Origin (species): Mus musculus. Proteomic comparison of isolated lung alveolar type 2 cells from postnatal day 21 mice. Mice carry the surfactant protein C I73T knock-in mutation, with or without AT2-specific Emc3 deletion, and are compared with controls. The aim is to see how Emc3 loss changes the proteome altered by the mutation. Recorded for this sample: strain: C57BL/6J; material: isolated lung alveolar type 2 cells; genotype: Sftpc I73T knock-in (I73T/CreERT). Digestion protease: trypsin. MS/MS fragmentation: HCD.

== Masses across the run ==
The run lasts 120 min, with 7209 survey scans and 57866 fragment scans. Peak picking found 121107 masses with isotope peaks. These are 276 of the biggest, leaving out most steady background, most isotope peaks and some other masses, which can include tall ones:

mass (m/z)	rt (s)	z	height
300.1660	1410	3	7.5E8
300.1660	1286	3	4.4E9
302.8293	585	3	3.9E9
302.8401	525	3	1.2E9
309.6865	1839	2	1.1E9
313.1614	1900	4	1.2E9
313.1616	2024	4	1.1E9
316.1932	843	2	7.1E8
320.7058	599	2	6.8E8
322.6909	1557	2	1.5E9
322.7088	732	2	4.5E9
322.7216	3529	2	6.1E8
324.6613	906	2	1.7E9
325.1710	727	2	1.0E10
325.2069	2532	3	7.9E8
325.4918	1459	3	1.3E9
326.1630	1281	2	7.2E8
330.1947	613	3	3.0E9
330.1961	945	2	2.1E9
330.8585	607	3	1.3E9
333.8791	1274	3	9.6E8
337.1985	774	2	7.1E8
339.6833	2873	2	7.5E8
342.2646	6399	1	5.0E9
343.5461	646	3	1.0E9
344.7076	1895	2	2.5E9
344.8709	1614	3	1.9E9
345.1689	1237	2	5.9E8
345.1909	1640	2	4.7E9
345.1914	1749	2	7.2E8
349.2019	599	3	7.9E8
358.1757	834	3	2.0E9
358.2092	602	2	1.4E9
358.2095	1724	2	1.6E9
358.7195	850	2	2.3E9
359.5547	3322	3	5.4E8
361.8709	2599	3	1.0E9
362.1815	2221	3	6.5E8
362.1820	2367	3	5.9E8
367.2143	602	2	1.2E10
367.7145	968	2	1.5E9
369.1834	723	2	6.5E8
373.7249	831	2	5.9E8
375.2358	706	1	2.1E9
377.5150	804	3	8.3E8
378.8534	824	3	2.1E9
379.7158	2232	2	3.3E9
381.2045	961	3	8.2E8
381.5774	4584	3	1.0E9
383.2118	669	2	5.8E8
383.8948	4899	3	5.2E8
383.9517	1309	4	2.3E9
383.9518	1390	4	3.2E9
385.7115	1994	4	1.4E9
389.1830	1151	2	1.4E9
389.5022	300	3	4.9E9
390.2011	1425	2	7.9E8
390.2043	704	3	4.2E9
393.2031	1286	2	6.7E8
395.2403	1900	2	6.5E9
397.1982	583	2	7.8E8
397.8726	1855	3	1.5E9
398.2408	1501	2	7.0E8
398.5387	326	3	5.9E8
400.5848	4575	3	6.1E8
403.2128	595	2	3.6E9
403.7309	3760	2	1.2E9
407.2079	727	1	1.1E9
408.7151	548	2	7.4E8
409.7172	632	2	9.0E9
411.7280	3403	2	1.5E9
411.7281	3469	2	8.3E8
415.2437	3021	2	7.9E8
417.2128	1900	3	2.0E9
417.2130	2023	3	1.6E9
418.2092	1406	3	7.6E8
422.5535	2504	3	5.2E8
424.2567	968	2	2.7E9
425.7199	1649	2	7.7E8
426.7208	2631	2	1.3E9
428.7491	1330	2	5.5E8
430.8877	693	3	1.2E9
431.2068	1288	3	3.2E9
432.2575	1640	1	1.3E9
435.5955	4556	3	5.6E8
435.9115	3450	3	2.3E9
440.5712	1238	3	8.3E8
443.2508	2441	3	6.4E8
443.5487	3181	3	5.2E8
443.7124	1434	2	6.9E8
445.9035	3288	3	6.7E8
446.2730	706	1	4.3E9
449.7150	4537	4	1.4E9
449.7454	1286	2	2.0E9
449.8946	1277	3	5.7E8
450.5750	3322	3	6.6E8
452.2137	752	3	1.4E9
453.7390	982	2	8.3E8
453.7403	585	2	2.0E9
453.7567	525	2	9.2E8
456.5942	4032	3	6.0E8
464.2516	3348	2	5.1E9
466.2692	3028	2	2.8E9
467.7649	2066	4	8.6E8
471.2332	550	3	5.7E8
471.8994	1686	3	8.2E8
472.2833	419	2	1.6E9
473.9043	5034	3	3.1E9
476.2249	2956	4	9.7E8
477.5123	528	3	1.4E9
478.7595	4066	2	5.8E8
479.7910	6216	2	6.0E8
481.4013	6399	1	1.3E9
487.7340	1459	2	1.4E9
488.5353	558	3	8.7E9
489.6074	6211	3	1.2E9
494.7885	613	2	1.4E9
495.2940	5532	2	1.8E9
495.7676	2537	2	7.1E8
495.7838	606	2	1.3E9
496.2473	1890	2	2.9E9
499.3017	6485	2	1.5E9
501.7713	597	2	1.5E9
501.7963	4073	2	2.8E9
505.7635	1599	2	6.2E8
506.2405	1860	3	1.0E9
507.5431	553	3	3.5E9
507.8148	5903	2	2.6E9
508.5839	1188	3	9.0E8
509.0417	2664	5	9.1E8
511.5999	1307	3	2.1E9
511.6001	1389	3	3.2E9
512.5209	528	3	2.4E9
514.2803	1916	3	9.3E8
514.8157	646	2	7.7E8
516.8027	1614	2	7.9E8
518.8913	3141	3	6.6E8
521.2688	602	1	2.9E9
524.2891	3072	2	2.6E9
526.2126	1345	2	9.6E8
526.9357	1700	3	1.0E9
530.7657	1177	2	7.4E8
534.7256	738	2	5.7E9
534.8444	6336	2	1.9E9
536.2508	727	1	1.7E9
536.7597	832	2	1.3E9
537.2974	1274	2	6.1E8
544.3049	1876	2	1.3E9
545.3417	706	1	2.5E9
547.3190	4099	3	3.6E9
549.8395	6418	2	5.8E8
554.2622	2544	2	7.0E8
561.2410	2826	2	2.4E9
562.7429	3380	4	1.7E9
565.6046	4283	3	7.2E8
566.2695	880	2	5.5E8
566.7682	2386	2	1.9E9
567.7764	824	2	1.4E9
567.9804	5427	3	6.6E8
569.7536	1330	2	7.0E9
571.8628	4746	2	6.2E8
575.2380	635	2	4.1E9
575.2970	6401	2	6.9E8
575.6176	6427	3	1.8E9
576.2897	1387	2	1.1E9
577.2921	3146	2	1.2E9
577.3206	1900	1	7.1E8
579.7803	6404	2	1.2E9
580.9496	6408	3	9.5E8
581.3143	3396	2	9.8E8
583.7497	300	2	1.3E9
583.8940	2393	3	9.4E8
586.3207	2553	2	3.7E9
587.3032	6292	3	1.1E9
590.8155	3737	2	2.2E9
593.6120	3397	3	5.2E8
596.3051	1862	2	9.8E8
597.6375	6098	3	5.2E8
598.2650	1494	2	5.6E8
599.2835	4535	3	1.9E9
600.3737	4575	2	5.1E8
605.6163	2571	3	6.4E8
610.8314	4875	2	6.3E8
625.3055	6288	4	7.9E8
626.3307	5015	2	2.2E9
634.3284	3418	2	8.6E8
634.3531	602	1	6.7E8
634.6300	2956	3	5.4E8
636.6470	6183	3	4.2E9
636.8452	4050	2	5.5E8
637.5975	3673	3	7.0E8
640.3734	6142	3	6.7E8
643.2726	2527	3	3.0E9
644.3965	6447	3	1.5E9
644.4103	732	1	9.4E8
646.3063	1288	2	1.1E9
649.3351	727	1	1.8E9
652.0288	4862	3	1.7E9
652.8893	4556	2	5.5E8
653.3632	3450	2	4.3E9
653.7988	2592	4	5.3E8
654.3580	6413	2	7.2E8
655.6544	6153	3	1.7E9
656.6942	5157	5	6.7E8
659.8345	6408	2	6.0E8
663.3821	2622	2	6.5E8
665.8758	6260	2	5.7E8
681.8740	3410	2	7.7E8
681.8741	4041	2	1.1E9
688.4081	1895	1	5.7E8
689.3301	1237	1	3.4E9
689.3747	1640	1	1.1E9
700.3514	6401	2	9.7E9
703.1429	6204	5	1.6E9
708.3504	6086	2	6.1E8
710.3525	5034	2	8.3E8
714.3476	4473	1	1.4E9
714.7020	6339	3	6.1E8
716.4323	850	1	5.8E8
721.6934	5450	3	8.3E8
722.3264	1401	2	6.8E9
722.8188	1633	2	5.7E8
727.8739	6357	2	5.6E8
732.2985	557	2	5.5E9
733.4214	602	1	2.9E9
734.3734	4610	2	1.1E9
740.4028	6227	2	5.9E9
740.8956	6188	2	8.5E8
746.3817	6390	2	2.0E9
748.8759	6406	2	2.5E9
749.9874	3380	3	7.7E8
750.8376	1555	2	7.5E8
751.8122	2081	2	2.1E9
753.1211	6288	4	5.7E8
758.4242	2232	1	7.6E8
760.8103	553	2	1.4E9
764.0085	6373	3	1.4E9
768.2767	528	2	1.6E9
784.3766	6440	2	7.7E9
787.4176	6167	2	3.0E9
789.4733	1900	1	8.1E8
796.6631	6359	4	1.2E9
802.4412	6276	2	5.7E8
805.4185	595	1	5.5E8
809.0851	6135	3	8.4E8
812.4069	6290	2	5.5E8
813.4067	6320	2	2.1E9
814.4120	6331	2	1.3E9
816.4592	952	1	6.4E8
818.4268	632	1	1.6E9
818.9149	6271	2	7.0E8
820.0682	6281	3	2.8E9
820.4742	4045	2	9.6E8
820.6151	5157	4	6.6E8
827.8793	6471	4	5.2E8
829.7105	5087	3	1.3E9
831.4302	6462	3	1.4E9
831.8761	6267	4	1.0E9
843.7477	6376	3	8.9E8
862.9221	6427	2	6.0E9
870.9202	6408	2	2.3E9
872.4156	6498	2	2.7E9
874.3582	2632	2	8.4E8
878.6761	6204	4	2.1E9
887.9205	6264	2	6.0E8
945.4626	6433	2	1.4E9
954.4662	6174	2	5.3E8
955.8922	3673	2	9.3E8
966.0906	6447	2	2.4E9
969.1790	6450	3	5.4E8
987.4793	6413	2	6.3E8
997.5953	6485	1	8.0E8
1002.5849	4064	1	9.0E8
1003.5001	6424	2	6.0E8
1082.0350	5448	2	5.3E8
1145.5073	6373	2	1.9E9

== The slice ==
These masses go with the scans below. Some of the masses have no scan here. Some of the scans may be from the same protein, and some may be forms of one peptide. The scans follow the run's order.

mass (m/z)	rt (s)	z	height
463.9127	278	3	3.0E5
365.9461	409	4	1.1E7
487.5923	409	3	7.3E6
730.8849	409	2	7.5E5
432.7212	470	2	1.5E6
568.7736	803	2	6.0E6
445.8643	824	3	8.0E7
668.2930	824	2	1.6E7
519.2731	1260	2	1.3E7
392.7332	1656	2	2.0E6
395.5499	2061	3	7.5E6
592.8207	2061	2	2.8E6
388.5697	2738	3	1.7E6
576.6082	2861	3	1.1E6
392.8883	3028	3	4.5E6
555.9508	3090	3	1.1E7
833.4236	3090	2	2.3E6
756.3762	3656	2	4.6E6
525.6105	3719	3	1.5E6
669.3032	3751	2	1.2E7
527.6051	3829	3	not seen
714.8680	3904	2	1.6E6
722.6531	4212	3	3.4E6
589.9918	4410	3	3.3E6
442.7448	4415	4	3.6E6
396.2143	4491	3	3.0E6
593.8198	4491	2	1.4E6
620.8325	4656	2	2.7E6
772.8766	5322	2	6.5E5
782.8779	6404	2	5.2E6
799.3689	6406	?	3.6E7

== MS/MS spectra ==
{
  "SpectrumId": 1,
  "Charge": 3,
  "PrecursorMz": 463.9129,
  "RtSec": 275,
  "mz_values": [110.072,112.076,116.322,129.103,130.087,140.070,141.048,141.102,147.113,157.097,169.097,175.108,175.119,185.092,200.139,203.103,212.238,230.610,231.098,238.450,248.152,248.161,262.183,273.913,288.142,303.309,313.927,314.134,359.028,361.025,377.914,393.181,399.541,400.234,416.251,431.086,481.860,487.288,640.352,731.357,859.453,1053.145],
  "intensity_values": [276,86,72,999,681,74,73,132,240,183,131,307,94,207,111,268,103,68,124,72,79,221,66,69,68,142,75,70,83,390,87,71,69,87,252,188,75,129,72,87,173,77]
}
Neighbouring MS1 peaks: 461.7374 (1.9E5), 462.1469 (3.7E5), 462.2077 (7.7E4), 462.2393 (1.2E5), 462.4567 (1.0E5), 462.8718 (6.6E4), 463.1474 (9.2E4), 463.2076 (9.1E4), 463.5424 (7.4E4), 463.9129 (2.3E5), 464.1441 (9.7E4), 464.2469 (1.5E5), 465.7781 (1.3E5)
Fragment annotation:
147.113 y1 +K
248.161 y2 +T
416.251 y4 +PA
487.288 y5 +A
731.357 y7 +ED
859.453 y8 +K
203.103 b2 +TT
129.103 y1-H2O
130.087 y1-NH3
185.092 b2-H2O
314.134 b3-H2O
175.108 a2
First choice: TTEAKKEDAPATK - 99%
Source protein: Nuclear pore complex protein Nup153 (Nup153, E9Q3G8)

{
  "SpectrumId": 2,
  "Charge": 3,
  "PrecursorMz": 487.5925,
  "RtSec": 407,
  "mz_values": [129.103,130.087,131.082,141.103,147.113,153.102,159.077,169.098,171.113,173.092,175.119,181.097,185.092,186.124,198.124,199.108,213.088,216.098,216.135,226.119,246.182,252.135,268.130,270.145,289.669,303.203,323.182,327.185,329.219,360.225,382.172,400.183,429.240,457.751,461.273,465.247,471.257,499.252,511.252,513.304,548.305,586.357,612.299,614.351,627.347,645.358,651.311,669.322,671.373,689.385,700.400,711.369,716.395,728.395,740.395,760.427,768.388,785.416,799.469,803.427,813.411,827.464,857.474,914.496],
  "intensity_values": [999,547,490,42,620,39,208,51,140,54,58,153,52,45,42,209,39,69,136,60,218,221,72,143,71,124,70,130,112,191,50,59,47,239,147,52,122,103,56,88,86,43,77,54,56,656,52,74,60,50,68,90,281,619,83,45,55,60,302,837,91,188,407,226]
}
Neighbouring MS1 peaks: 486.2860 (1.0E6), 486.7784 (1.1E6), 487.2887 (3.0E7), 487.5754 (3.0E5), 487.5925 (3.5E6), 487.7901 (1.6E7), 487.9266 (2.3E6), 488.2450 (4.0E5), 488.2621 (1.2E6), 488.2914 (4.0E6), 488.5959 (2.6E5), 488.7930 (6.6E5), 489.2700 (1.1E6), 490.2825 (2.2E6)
Fragment annotation:
147.113 y1 +K
246.182 y2 +V
689.385 y6
760.427 y7 +A
857.474 y8 +P
429.240 y8^2
159.077 b2 +SA
129.103 y1-H2O
130.087 y1-NH3
614.351 y5-H2O
671.373 y6-H2O
131.082 a2
226.119 internal PAG
612.299 internal PAGKEE
First choice: SAETSKPAGKEEVK - 90%
Source protein: Myosin light chain kinase, smooth muscle (Mylk, Q6PDN3)

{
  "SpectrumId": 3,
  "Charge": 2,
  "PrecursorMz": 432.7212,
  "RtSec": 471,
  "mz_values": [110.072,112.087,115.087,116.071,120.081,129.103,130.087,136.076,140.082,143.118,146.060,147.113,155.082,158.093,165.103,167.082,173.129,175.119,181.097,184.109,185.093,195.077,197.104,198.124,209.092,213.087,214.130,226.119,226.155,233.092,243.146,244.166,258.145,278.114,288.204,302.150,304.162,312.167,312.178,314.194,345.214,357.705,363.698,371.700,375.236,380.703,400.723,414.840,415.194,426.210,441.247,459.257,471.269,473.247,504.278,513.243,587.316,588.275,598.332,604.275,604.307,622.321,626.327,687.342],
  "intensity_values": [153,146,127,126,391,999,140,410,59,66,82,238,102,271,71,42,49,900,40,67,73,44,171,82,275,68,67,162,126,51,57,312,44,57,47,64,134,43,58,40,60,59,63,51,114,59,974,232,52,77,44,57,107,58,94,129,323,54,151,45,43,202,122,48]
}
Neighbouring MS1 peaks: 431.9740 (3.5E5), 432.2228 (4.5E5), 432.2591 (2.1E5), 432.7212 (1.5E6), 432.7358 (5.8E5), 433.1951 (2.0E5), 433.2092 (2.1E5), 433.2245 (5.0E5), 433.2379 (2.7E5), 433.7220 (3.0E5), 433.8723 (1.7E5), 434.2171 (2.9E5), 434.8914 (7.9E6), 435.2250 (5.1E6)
Fragment annotation:
175.119 y1 +R
288.204 y2 +I
375.236 y3 +S
504.278 y4 +E
214.130 b2 +GR
158.093 y1-NH3
587.316 y5-CH4SO
197.104 b2-NH3
426.210 b4-CH4SO
513.243 b5-CH4SO
626.327 b6-CH4SO
400.723 prec-CH4SO^2
112.087 immonium R-NH3
First choice: GRM(ox)ESIR - 99%
Source protein: Glutathione S-transferase A4 (Gsta4, P24472)

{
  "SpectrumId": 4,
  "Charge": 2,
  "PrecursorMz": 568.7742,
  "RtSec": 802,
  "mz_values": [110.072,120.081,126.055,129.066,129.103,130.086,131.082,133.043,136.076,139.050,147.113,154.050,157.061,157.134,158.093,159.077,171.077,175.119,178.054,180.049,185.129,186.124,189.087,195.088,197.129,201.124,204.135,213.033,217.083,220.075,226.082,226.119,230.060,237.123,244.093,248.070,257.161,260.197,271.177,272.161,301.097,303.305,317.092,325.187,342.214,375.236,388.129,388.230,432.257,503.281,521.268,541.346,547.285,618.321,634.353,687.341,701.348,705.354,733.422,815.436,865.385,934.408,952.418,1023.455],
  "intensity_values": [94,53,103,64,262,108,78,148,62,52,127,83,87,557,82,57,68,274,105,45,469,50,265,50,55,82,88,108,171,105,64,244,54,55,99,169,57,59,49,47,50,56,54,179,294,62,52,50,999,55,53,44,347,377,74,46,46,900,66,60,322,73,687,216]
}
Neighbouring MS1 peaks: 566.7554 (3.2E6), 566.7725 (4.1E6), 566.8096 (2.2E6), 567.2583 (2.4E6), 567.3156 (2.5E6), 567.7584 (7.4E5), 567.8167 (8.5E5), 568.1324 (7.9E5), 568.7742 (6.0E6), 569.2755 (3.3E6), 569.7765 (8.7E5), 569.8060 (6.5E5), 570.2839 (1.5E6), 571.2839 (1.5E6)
Fragment annotation:
175.119 y1 +R
375.236 y3 +TV
432.257 y4 +G
547.285 y5 +D
618.321 y6 +A
705.354 y7 +S
865.385 y8 +C(cam)
952.418 y9 +S
1023.455 y10 +A
185.129 b2 +LA
272.161 b3 +S
158.093 y1-NH3
257.161 y2-NH3
687.341 y7-H2O
934.408 y9-H2O
157.134 a2
131.082 internal AS-CO
159.077 internal AS
201.124 internal TV
220.075 internal SC(cam)-CO
230.060 internal SC(cam)-H2O
244.093 internal ADG
248.070 internal SC(cam)
133.043 immonium C(cam)
First choice: LASC(cam)SADGTVR - 99%
Source protein: Striatin-4 (Strn4, P58404)

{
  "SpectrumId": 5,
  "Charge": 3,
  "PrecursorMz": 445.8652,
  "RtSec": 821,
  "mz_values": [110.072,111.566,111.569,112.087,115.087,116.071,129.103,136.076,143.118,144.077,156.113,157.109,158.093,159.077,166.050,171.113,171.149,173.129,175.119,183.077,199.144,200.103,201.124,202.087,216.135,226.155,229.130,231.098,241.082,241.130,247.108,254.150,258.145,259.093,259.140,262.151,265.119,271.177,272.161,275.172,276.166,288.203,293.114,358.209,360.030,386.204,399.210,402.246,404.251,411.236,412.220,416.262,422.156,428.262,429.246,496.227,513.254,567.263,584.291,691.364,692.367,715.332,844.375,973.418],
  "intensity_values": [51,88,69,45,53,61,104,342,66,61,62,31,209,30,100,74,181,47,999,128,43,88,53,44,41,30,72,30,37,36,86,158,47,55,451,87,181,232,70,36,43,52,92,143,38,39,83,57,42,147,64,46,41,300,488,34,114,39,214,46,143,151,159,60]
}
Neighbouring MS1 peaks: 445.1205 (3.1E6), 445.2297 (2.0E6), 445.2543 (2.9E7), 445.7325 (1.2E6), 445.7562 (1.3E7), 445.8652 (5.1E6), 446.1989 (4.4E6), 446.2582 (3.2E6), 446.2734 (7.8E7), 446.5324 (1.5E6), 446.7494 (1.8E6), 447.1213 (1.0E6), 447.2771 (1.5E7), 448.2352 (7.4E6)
Fragment annotation:
175.119 y1 +R
262.151 y2 +S
399.210 y3 +H
513.254 y4 +N
584.291 y5 +A
715.332 y6 +M
844.375 y7 +E
973.418 y8 +E
200.103 b2 +AQ
157.109 y1-H2O
158.093 y1-NH3
496.227 y4-NH3
567.263 y5-NH3
183.077 b2-NH3
422.156 internal YEE
110.072 immonium H
112.087 immonium R-NH3
136.076 immonium Y
First choice: AQYEEMANHSR - 99%
Source protein: Keratin, type II cytoskeletal 7 (Krt7, Q9DCV7) (or a close relative)

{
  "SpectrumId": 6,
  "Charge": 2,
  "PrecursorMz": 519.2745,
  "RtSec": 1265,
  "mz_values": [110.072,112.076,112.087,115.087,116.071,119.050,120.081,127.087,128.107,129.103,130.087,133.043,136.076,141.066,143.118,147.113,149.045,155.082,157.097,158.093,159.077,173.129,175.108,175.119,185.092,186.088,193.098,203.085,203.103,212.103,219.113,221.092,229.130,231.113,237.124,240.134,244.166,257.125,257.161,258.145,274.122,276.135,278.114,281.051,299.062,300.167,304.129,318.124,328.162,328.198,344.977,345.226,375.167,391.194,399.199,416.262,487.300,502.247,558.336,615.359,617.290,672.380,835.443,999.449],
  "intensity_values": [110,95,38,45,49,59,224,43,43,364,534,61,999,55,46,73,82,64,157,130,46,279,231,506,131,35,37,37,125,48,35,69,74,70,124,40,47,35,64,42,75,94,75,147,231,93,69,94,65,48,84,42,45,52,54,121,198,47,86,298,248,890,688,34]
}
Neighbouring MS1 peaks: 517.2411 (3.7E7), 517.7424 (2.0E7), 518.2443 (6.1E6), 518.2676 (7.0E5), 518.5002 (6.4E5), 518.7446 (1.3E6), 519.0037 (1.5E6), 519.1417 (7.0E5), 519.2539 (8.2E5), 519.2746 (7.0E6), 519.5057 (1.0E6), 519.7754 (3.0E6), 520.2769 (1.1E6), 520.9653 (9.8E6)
Fragment annotation:
175.119 y1 +R
345.226 y3 +AV
416.262 y4 +A
487.300 y5 +A
558.336 y6 +A
615.359 y7 +G
672.380 y8 +G
835.443 y9 +Y
203.103 b2 +TT
158.093 y1-NH3
257.161 y2-NH3
328.198 y3-NH3
185.092 b2-H2O
175.108 a2
186.088 internal GGA
193.098 internal YG-CO
221.092 internal YG
257.125 internal GGAA
278.114 internal YGG
112.087 immonium R-NH3
136.076 immonium Y
First choice: TTYGGAAAAVR - 99%
Source protein: Nuclear pore complex protein Nup153 (Nup153, E9Q3G8)

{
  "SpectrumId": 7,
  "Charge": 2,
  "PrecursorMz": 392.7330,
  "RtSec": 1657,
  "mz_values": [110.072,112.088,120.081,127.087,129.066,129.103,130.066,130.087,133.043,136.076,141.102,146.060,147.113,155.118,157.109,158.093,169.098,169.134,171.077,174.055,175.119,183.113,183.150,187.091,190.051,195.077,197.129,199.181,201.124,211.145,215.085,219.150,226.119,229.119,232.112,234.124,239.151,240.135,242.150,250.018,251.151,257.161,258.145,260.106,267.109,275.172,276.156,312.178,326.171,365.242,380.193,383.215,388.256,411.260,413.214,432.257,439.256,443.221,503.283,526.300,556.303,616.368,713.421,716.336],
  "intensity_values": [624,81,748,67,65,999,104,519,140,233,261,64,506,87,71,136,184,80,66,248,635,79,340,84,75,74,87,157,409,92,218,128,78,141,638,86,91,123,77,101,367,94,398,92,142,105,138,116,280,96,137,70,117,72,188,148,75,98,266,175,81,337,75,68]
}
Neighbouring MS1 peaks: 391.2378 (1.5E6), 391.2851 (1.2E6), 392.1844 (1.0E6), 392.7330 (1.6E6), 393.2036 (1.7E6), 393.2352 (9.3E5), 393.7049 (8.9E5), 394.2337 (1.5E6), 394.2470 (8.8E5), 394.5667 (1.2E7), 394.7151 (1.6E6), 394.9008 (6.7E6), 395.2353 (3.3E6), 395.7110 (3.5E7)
Fragment annotation:
147.113 y1 +K
275.172 y2 +Q
388.256 y3 +I
503.283 y4 +D
616.368 y5 +L
713.421 y6 +P
169.098 b2 +AP
129.103 y1-H2O
130.087 y1-NH3
257.161 y2-H2O
258.145 y2-NH3
141.102 a2
326.171 internal PLD
439.256 internal PLDI
First choice: APLDIQK - 99%
Source protein: Oxysterol-binding protein-related protein 6 (Osbpl6, Q8BXR9)

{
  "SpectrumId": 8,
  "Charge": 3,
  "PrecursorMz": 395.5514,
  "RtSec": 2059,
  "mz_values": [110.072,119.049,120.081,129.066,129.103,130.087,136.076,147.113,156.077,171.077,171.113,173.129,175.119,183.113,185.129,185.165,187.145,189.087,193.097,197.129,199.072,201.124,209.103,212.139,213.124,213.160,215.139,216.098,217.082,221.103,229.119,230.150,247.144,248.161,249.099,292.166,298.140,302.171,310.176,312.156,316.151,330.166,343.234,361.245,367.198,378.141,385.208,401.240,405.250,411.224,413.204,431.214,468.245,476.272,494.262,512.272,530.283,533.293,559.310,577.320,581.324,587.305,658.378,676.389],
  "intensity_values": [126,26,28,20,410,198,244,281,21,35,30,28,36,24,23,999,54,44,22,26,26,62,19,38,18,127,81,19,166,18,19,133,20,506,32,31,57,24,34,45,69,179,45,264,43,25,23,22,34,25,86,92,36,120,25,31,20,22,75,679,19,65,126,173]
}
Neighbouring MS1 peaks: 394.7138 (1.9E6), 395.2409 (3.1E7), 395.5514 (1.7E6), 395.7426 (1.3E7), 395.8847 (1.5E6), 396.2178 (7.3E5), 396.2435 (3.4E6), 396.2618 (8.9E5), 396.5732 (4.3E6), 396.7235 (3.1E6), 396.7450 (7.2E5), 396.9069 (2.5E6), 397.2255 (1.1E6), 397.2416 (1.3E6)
Fragment annotation:
147.113 y1 +K
310.176 y2 +Y
367.198 y3 +G
468.245 y4 +T
292.166 b2 +YK
405.250 b3 +L
129.103 y1-H2O
130.087 y1-NH3
136.076 immonium Y
First choice: YKLPTNTGYK - 90%
Source protein: Ciliary microtubule associated protein 1B (Cimap1b, Q5M8M2)

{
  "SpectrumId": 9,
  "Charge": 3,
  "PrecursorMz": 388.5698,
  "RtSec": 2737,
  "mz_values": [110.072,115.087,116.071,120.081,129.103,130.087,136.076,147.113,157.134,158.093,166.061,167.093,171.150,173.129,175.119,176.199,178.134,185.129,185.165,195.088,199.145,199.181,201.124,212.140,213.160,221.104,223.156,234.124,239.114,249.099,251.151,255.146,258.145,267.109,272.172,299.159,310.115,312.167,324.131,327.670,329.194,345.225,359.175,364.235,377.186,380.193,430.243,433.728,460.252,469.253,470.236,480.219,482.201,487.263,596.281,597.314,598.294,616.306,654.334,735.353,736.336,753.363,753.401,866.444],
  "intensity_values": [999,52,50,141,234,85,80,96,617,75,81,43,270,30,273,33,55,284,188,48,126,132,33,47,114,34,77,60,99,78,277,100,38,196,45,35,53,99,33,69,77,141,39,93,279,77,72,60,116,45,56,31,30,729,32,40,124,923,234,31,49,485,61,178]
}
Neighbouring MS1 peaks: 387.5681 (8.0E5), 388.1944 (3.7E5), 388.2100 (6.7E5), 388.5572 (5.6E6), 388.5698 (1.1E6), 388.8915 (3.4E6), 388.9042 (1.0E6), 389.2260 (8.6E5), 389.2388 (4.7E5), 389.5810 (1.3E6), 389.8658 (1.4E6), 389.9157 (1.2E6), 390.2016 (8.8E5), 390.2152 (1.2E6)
Fragment annotation:
175.119 y1 +R
345.225 y3 +AV
460.252 y4 +D
597.314 y5 +H
299.159 y5^2
654.334 y6 +G
327.670 y6^2
753.401 y7 +V
199.145 b2 +VV
158.093 y1-NH3
171.150 a2
310.115 internal GHD
324.131 internal HDA
110.072 immonium H
First choice: VVVLVGHDAVR - 99%
Source protein: Cytochrome P450 2S1 (Cyp2s1, Q9DBX6)
Likely co-fragmented peptide: LALLHEGTGPR (3+, m/z 388.56): b2 185.129, y2 272.172, y3 329.194, y4 430.243, y5 487.263, y6 616.306, y7 753.363, y8 866.444

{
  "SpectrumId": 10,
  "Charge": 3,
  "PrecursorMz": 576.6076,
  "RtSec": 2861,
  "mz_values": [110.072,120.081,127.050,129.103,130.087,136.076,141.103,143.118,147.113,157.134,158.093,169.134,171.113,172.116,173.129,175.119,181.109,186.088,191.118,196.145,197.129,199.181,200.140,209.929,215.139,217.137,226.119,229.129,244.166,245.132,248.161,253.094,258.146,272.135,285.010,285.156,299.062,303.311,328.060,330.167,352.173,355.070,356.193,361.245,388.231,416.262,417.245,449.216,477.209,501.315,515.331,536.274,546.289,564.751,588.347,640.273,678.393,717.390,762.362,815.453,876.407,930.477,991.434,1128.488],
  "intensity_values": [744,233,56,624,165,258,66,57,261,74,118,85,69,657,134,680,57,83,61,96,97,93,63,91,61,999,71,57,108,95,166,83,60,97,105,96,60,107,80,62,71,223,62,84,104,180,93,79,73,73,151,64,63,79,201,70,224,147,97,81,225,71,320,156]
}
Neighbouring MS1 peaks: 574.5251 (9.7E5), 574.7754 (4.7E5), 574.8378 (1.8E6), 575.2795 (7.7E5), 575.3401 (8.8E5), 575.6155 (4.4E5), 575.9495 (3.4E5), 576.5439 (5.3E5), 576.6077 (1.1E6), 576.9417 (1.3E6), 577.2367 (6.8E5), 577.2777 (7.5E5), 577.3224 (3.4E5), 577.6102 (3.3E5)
Fragment annotation:
175.119 y1 +R
417.245 y3 +LE
546.289 y4 +E
762.362 y6 +SE
876.407 y7 +N
991.434 y8 +D
1128.488 y9 +H
564.751 y9^2
245.132 b2 +MI
158.093 y1-NH3
217.137 a2
285.156 internal LGN
356.193 internal LGNA
110.072 immonium H
First choice: MILGNAHDNSEELER - 99%
Source protein: Serine/threonine-protein phosphatase 6 regulatory ankyrin repeat subunit B (Ankrd44, B2RXR6)

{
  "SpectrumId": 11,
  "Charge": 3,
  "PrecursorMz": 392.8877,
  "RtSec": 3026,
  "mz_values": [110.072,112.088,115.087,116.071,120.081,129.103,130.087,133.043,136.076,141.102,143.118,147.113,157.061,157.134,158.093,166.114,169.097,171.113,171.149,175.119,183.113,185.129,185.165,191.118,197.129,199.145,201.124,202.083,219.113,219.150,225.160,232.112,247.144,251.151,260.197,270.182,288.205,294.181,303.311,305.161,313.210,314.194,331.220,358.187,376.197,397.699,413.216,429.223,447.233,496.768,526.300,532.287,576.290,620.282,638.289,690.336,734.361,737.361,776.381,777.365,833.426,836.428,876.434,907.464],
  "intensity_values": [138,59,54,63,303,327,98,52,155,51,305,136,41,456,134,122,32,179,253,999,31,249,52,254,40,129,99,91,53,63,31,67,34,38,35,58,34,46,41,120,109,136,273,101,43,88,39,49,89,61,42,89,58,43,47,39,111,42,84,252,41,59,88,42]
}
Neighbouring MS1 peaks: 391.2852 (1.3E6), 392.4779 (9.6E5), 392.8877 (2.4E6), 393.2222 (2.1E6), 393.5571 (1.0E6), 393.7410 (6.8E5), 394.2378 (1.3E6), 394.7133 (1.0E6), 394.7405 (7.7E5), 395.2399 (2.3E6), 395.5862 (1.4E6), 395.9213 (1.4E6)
Fragment annotation:
175.119 y1 +R
331.220 y2 +R
166.114 y2^2
397.699 y6^2
447.233 y7^2 +V
496.768 y8^2 +V
532.287 y9^2 +A
185.129 b2 +LA
158.093 y1-NH3
313.210 y2-H2O
314.194 y2-NH3
429.223 y3-NH3
576.290 y4-NH3
690.336 y5-NH3
776.381 y6-H2O
777.365 y6-NH3
876.434 y7-NH3
157.134 a2
143.118 internal AV-CO
171.113 internal AV
171.149 internal VV-CO
199.145 internal VV
202.083 internal SN
270.182 internal AVV
112.088 immonium R-NH3
120.081 immonium F
First choice: LAVVSNFDRR - 99%
Source protein: Haloacid dehalogenase-like hydrolase domain-containing protein 3 (Hdhd3, Q9CYW4)

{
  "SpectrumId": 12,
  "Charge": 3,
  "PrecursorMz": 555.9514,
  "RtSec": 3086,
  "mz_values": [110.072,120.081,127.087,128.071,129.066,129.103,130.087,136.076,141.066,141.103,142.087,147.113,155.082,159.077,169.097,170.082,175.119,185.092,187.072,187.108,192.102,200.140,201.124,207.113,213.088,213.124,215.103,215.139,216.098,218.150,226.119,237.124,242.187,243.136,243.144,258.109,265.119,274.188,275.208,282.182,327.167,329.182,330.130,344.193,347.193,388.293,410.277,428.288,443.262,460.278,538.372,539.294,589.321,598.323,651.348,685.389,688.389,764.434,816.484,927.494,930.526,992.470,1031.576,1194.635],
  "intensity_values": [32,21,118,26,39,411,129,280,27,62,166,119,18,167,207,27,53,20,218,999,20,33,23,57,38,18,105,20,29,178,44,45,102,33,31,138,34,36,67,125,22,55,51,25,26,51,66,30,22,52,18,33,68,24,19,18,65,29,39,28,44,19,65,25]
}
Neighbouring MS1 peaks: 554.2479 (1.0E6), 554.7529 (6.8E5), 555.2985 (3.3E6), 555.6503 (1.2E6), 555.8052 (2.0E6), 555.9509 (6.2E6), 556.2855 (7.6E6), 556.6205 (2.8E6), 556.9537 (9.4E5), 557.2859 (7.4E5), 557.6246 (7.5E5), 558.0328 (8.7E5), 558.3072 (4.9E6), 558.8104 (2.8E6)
Fragment annotation:
147.113 y1 +K
218.150 y2 +A
347.193 y3 +E
460.278 y4 +L
589.321 y5 +E
688.389 y6 +V
816.484 y7 +K
930.526 y8 +N
1031.576 y9 +T
1194.635 y10 +Y
215.103 b2 +DV
330.130 b3 +D
129.103 y1-H2O
130.087 y1-NH3
200.140 y2-H2O
201.124 y2-NH3
329.182 y3-H2O
187.108 a2
159.077 internal DA-CO
187.072 internal DA
215.139 internal EL-CO
216.098 internal TN
237.124 internal YT-CO
243.136 internal EL
243.144 internal NK
258.109 internal DAA
265.119 internal YT
344.193 internal TNK
443.262 internal TNKV
136.076 immonium Y
First choice: DVDAAYTNKVELEAK - 99%
Source protein: Keratin, type II cytoskeletal 7 (Krt7, Q9DCV7) (or a close relative)

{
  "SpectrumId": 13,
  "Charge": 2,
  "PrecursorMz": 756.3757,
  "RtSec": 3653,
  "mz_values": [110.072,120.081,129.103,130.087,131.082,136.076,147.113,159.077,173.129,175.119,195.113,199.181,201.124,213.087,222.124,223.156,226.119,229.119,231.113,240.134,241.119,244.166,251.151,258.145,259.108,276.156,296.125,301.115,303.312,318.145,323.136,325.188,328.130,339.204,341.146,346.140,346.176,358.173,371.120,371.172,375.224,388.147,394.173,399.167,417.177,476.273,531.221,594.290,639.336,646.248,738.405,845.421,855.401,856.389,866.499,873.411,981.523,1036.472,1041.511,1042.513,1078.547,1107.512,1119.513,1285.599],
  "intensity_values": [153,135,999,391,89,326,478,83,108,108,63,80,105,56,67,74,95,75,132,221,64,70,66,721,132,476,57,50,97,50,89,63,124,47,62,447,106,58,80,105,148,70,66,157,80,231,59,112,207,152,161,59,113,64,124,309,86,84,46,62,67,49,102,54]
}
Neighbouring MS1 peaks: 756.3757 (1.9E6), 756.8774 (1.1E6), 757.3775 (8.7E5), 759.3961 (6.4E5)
Fragment annotation:
147.113 y1 +K
276.156 y2 +E
375.224 y3 +V
476.273 y4 +T
639.336 y5 +Y
738.405 y6 +V
866.499 y7 +K
981.523 y8 +D
259.108 b2 +(pyro)-QF
346.140 b3 +S
417.177 b4 +A
531.221 b5 +N
646.248 b6 +D
873.411 b8 +KV
1036.472 b9 +Y
129.103 y1-H2O
130.087 y1-NH3
258.145 y2-H2O
1078.547 y9-NH3
328.130 b3-H2O
399.167 b4-H2O
855.401 b8-H2O
856.389 b8-NH3
1119.513 b10-H2O
231.113 a2
318.145 a3
845.421 a8
131.082 internal SA-CO
159.077 internal SA
173.129 internal TV-CO
201.124 internal TV
229.119 internal VE
301.115 internal AND
358.173 internal NDK
388.147 internal SAND
120.081 immonium F
136.076 immonium Y
First choice: (pyro)-QFSANDKVYTVEK - 99%
Source protein: Phosphoglucomutase-1 (Pgm1, Q9D0F9)

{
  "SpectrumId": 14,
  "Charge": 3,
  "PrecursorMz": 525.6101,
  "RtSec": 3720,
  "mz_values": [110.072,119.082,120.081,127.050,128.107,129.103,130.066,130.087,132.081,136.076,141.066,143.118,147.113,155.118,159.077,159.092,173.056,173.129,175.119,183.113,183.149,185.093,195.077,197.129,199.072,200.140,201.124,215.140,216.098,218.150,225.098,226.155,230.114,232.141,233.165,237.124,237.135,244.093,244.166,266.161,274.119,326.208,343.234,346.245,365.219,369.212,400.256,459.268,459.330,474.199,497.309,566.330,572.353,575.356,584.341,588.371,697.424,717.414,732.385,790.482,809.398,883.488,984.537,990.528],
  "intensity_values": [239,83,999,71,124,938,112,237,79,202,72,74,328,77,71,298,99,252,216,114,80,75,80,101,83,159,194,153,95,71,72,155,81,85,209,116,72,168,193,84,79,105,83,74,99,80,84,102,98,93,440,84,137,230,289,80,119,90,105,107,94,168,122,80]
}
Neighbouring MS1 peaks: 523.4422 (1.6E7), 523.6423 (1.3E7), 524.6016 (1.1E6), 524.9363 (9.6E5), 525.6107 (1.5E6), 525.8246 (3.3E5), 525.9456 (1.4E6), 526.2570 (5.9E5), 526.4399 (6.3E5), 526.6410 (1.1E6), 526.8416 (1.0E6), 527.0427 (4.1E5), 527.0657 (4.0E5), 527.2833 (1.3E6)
Fragment annotation:
147.113 y1 +K
346.245 y3 +AK
459.330 y4 +I
588.371 y5 +E
717.414 y6 +E
990.528 y8 +SW
230.114 b2 +TQ
129.103 y1-H2O
130.087 y1-NH3
159.092 immonium W
First choice: TQQNLSWEEIAKK - 90%
Source protein: 2-methoxy-6-polyprenyl-1,4-benzoquinol methylase, mitochondrial (Coq5, Q9CXI0)

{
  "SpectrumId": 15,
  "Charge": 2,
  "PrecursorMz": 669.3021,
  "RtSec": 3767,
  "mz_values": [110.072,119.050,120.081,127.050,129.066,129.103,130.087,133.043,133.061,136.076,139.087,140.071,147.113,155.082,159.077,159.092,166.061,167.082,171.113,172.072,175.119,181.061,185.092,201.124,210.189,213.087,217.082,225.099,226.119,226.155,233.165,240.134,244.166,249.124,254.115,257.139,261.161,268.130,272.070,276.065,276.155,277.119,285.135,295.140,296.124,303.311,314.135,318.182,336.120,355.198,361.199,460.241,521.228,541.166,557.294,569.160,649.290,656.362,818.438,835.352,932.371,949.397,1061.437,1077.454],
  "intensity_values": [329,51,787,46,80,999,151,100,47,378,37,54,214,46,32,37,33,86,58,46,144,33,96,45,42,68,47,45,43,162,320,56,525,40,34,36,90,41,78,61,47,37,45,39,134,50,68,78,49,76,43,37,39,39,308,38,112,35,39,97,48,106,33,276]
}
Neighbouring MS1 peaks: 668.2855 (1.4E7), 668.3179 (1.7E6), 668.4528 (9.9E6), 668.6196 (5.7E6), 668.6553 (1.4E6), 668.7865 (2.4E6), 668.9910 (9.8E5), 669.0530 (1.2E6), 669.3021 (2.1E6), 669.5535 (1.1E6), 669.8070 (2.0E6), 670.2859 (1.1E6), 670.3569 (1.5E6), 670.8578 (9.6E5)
Fragment annotation:
175.119 y1 +R
361.199 y2 +W
521.228 y3 +C(cam)
649.290 y4 +Q
835.352 y6 +GE
949.397 y7 +N
1077.454 y9 +GA
261.161 b2 +FL
318.182 b3 +G
932.371 y7-NH3
233.165 a2
120.081 immonium F
133.043 immonium C(cam)
159.092 immonium W
First choice: FLGANGEQC(cam)WR - 90%
Source protein: Centrosomal protein of 120 kDa (Cep120, Q7TSG1)

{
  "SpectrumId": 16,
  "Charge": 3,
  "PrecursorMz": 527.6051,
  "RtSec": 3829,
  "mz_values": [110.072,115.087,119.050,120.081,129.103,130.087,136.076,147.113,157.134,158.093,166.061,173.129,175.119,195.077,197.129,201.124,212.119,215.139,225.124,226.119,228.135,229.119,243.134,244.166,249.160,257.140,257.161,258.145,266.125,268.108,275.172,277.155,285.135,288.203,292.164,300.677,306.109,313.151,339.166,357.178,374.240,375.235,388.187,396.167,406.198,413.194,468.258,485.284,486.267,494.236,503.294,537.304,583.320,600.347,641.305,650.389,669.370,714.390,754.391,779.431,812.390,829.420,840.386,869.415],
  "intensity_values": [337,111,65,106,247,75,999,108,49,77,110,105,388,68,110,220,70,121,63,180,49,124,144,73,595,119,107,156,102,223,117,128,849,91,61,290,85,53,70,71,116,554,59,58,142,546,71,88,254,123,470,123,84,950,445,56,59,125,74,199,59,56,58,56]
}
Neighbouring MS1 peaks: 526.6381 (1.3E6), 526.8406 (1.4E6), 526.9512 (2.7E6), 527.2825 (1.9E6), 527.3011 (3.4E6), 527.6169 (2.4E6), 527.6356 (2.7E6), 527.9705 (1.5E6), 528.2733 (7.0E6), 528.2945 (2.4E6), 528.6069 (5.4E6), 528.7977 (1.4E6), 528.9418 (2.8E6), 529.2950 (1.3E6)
Fragment annotation:
175.119 y1 +R
288.203 y2 +L
375.235 y3 +S
243.134 b2 +LE
158.093 y1-NH3
225.124 b2-H2O
215.139 a2
120.081 immonium F
First choice: LEPFIFDDQTSLR - 45% or LEPFIFDDTQSLR - 45%
The order of two neighbouring residues is in doubt.
Source protein: Toll-like receptor 3 (Tlr3, Q99MB1), if the peptide is right

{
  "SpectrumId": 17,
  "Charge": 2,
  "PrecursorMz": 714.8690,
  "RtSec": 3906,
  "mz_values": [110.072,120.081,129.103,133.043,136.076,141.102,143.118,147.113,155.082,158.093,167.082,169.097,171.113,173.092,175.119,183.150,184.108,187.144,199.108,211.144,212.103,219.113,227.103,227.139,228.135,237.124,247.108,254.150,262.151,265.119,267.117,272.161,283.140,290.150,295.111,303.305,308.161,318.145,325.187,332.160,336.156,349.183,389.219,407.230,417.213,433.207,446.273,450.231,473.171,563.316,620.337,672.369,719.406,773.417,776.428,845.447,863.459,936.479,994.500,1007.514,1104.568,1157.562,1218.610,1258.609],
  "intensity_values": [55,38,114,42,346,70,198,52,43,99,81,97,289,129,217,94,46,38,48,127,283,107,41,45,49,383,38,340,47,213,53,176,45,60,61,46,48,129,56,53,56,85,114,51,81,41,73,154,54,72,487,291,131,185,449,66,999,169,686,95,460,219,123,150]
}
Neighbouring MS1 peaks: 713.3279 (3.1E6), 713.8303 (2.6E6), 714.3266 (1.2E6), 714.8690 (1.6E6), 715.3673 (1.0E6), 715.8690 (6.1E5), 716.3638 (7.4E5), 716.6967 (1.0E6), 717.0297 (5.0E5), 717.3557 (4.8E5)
Fragment annotation:
175.119 y1 +R
262.151 y2 +S
349.183 y3 +S
450.231 y4 +T
563.316 y5 +L
620.337 y6 +G
719.406 y7 +V
776.428 y8 +G
863.459 y9 +S
994.500 y10 +M
1157.562 y11 +Y
1258.609 y12 +T
171.113 b2 +VA
272.161 b3 +T
158.093 y1-NH3
332.160 y3-NH3
433.207 y4-NH3
845.447 y9-H2O
254.150 b3-H2O
417.213 b4-H2O
143.118 a2
155.082 internal AT-H2O
173.092 internal AT
237.124 internal TY-CO
247.108 internal TY-H2O
265.119 internal TY
267.117 internal YM-CO
295.111 internal YM
318.145 internal ATY-H2O
336.156 internal ATY
136.076 immonium Y
First choice: VATYMSGVGLTSSR - 90%
Source protein: Uridine diphosphate glucose pyrophosphatase NUDT14 (Nudt14, Q9D142)

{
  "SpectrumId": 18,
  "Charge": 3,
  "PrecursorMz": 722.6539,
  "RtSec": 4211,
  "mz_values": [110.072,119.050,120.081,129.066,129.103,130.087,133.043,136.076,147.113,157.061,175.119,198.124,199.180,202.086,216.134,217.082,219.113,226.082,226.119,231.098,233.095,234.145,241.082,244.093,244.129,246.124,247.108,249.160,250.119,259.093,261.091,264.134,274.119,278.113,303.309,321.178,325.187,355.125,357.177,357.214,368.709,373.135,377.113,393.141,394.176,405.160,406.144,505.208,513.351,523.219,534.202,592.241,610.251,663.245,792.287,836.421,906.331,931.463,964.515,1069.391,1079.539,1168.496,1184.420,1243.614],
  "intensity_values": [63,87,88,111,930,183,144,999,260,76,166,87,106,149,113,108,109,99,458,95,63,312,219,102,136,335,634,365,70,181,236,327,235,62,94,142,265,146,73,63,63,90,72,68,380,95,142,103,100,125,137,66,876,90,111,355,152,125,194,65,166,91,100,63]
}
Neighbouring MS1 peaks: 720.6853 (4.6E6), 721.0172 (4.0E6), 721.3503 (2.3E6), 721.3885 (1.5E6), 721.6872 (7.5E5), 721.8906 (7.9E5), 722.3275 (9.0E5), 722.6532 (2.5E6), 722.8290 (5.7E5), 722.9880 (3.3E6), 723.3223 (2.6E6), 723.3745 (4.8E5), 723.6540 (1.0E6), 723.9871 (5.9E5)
Fragment annotation:
147.113 y1 +K
234.145 y2 +S
394.176 y3 +C(cam)
523.219 y4 +E
610.251 y5 +S
836.421 y7 +II
964.515 y8 +K
1079.539 y9 +D
129.103 y1-H2O
130.087 y1-NH3
216.134 y2-H2O
505.208 y4-H2O
592.241 y5-H2O
274.119 b2-H2O
405.160 b3-H2O
406.144 b3-NH3
534.202 b4-H2O
663.245 b5-H2O
792.287 b6-H2O
906.331 b7-H2O
1069.391 b8-H2O
1184.420 b9-H2O
264.134 a2
217.082 internal SE
226.082 internal EN-H2O
231.098 internal EE-CO
233.095 internal ME-CO
241.082 internal EE-H2O
244.093 internal EN
244.129 internal DK
250.119 internal NY-CO
259.093 internal EE
261.091 internal ME
278.113 internal NY
355.125 internal EEN-H2O
357.214 internal DKI
373.135 internal EEN
377.113 internal SEC(cam)
393.141 internal NYD
133.043 immonium C(cam)
136.076 immonium Y
First choice: QYMEEENYDKIISEC(cam)SK - 99%
Source protein: Mitochondrial import receptor subunit TOM70 (Tomm70, Q9CZW5)

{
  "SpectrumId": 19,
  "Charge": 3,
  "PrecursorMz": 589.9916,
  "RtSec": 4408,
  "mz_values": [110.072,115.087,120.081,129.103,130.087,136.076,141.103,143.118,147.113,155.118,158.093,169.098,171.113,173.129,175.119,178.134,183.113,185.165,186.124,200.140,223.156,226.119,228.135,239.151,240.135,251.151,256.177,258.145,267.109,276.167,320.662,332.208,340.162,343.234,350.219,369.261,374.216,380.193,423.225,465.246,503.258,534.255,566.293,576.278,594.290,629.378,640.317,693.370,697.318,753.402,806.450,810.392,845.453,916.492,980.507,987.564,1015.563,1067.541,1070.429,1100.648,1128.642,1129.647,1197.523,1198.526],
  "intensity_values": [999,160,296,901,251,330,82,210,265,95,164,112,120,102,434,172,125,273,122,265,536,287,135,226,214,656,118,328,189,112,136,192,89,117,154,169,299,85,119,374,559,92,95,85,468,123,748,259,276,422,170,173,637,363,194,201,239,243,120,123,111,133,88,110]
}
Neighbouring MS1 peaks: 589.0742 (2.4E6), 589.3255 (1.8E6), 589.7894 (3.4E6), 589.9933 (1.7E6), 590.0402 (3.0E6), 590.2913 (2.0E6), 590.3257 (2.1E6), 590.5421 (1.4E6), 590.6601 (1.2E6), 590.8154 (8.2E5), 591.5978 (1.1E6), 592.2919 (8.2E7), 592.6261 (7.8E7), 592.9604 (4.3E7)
Fragment annotation:
175.119 y1 +R
374.216 y3 +AQ
503.258 y4 +E
640.317 y5 +H
320.662 y5^2
753.402 y6 +L
256.177 b2 +VR
369.261 b3 +L
629.378 b5 +PY
845.453 b7 +TD
916.492 b8 +A
1015.563 b9 +V
1128.642 b10 +L
158.093 y1-NH3
239.151 b2-NH3
987.564 a9
1100.648 a10
350.219 internal VLH
380.193 internal LHE
110.072 immonium H
136.076 immonium Y
1129.647 b10 isotope
First choice: VRLPYTDAVLHEAQR - 99%
Source protein: Cytochrome P450 2S1 (Cyp2s1, Q9DBX6)
Likely co-fragmented peptide: ISGLIYEETR (2+, m/z 590.82): b3 258.145, y2 276.167, y4 534.255, y5 697.318, y8 980.507, y9 1067.541

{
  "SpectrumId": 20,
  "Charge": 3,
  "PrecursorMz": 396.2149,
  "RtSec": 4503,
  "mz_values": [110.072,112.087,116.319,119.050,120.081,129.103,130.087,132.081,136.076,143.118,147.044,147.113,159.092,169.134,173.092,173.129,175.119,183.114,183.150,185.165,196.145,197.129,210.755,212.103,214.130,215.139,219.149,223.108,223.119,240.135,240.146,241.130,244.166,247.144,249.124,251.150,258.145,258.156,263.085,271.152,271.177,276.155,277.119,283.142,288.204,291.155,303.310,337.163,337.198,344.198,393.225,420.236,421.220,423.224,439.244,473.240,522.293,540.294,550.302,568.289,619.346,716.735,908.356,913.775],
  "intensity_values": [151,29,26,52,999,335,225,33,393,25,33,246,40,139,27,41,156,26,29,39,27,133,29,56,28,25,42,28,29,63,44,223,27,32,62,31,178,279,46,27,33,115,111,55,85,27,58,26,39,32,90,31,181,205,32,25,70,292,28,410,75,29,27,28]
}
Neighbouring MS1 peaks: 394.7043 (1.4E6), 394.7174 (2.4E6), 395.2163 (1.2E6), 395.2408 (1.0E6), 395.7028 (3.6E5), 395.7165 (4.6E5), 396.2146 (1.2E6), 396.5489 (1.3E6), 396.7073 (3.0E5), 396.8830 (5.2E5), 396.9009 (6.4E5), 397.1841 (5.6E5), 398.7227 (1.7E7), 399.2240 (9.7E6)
Fragment annotation:
147.113 y1 +K
276.155 y2 +E
423.224 y3 +F
522.293 y4 +V
619.346 y5 +P
258.156 b2 +TR
421.220 b3 +Y
568.289 b4 +F
129.103 y1-H2O
130.087 y1-NH3
258.145 y2-H2O
240.146 b2-H2O
241.130 b2-NH3
393.225 a3
540.294 a4
169.134 internal PV-CO
197.129 internal PV
219.149 internal VF-CO
247.144 internal VF
249.124 internal FE-CO
277.119 internal FE
344.198 internal FPV
473.240 internal PVFE
112.087 immonium R-NH3
120.081 immonium F
136.076 immonium Y
First choice: TRYFPVFEK - 99%
Source protein: Glutathione S-transferase A4 (Gsta4, P24472)

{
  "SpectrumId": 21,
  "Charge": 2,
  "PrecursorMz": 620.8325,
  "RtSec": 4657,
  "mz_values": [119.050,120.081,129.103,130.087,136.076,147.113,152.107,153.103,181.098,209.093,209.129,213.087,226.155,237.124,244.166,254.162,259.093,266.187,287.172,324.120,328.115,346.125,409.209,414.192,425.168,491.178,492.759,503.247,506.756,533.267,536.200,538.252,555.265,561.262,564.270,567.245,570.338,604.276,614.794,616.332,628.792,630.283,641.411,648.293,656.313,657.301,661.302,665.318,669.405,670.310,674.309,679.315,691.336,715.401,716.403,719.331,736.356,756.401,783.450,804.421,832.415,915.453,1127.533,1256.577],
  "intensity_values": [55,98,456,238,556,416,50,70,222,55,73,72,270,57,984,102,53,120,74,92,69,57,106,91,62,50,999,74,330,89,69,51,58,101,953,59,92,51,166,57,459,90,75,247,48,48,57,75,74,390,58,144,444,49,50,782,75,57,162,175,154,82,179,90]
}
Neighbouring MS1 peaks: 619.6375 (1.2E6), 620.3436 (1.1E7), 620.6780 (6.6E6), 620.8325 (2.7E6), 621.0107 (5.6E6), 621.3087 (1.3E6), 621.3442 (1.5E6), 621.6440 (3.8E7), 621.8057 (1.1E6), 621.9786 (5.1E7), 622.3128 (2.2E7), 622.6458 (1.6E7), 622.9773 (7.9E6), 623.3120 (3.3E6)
Fragment annotation:
756.401 y7
259.093 b2 +EE
First choice: EELIQELGPGR - 55%
Source protein: Cytochrome P450 2S1 (Cyp2s1, Q9DBX6), if the peptide is right
Likely co-fragmented peptide: IRVNSVNPTVVLTDM(ox)GK (3+, m/z 620.34): y1 147.113, y5 567.245, b5 570.338, b6 669.405, b7 783.450

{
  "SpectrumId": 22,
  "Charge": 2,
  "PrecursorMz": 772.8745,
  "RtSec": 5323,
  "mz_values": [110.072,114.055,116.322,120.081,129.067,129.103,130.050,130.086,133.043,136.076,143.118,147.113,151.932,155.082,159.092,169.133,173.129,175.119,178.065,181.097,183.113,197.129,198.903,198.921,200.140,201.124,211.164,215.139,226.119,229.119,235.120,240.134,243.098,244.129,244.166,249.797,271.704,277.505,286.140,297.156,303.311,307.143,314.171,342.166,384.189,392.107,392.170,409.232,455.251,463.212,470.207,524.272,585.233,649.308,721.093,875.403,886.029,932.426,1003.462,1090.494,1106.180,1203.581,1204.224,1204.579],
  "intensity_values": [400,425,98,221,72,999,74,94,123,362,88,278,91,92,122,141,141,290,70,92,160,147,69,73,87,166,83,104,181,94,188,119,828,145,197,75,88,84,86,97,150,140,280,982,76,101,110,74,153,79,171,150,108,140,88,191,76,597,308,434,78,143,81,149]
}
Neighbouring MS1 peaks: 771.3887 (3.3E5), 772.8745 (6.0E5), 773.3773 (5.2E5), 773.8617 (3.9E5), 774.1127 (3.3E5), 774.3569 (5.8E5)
Fragment annotation:
175.119 y1 +R
392.170 y3 +GC(cam)
463.212 y4 +A
649.308 y6 +SV
875.403 y8 +PE
932.426 y9 +G
1003.462 y10 +A
1090.494 y11 +S
1203.581 y12 +L
114.055 b1 +(ac)-A
243.098 b2 +E
342.166 b3 +V
455.251 b4 +L
524.272 b5-H2O
314.171 a3
129.067 internal AG
155.082 internal GP
173.129 internal LS-CO
183.113 internal LS-H2O
201.124 internal LS
226.119 internal AGP
229.119 internal EV
133.043 immonium C(cam)
1204.579 y12 isotope
First choice: (ac)-AEVLSAGPESVAGC(cam)R - 99%
Source protein: Exosome complex component RRP40 (Exosc3, Q7TQK4)

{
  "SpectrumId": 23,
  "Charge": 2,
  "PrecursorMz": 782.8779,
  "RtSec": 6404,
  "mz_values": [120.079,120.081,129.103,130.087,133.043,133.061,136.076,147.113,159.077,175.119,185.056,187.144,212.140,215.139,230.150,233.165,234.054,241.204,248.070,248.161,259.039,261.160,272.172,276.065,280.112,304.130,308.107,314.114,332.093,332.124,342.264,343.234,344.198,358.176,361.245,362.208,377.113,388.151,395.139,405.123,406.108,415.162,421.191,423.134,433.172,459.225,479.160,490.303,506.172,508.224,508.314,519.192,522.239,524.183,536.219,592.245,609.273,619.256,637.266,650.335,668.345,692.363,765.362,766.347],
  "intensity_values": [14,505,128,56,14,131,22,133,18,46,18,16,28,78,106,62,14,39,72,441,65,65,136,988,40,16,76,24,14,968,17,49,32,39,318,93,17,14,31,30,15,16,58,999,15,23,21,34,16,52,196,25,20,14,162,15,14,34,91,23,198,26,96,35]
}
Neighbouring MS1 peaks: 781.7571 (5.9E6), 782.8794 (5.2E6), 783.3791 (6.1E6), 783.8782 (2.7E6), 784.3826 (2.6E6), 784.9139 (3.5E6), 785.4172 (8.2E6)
Fragment annotation: -
First choice: unassigned

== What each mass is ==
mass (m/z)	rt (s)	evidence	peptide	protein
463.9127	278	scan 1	TTEAKKEDAPATK	Nup153
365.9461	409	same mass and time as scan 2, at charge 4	SAETSKPAGKEEVK	Mylk
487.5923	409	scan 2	SAETSKPAGKEEVK	Mylk
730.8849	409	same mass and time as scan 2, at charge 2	SAETSKPAGKEEVK	Mylk
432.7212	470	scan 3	GRM(ox)ESIR	Gsta4
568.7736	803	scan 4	LASC(cam)SADGTVR	Strn4
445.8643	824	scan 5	AQYEEMANHSR	Krt7 (or a close relative)
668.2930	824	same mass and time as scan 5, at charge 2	AQYEEMANHSR	Krt7 (or a close relative)
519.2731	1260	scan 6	TTYGGAAAAVR	Nup153
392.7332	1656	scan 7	APLDIQK	Osbpl6
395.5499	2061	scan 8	YKLPTNTGYK	Cimap1b
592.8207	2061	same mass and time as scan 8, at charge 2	YKLPTNTGYK	Cimap1b
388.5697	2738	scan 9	VVVLVGHDAVR	Cyp2s1
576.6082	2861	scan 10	MILGNAHDNSEELER	Ankrd44
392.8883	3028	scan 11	LAVVSNFDRR	Hdhd3
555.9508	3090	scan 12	DVDAAYTNKVELEAK	Krt7 (or a close relative)
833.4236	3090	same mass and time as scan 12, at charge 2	DVDAAYTNKVELEAK	Krt7 (or a close relative)
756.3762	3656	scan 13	(pyro)-QFSANDKVYTVEK	Pgm1
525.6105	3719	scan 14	TQQNLSWEEIAKK	Coq5
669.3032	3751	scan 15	FLGANGEQC(cam)WR	Cep120
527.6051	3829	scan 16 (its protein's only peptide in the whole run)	LEPFIFDDQTSLR (only a guess)	Tlr3, if the peptide is right (rests on one peptide)
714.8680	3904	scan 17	VATYMSGVGLTSSR	Nudt14
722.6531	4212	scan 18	QYMEEENYDKIISEC(cam)SK	Tomm70
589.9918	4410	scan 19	VRLPYTDAVLHEAQR	Cyp2s1
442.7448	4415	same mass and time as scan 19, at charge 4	VRLPYTDAVLHEAQR	Cyp2s1
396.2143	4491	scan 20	TRYFPVFEK	Gsta4
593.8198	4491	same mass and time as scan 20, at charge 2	TRYFPVFEK	Gsta4
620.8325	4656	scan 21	EELIQELGPGR (uncertain)	Cyp2s1, if the peptide is right
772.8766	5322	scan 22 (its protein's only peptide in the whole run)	(ac)-AEVLSAGPESVAGC(cam)R	Exosc3 (rests on one peptide)
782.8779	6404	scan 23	unknown	-
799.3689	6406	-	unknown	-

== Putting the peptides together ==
- Scans 1 and 6: 2 peptides of Nuclear pore complex protein Nup153 (Nup153, E9Q3G8). These scans cover residues 265-275 and 1056-1068 of its 1462 residues.
- Scans 3 and 20: 2 peptides of Glutathione S-transferase A4 (Gsta4, P24472). These scans cover residues 14-20 and 130-138 of its 222 residues.
- Scans 5 and 12: 2 peptides of Keratin, type II cytoskeletal 7 (Krt7, Q9DCV7). These scans cover residues 194-208 and 260-270 of its 457 residues.
- Scans 9 and 19: 2 peptides of Cytochrome P450 2S1 (Cyp2s1, Q9DBX6). These scans cover residues 79-89 and 349-363 of its 501 residues. Scan 21 may belong here too.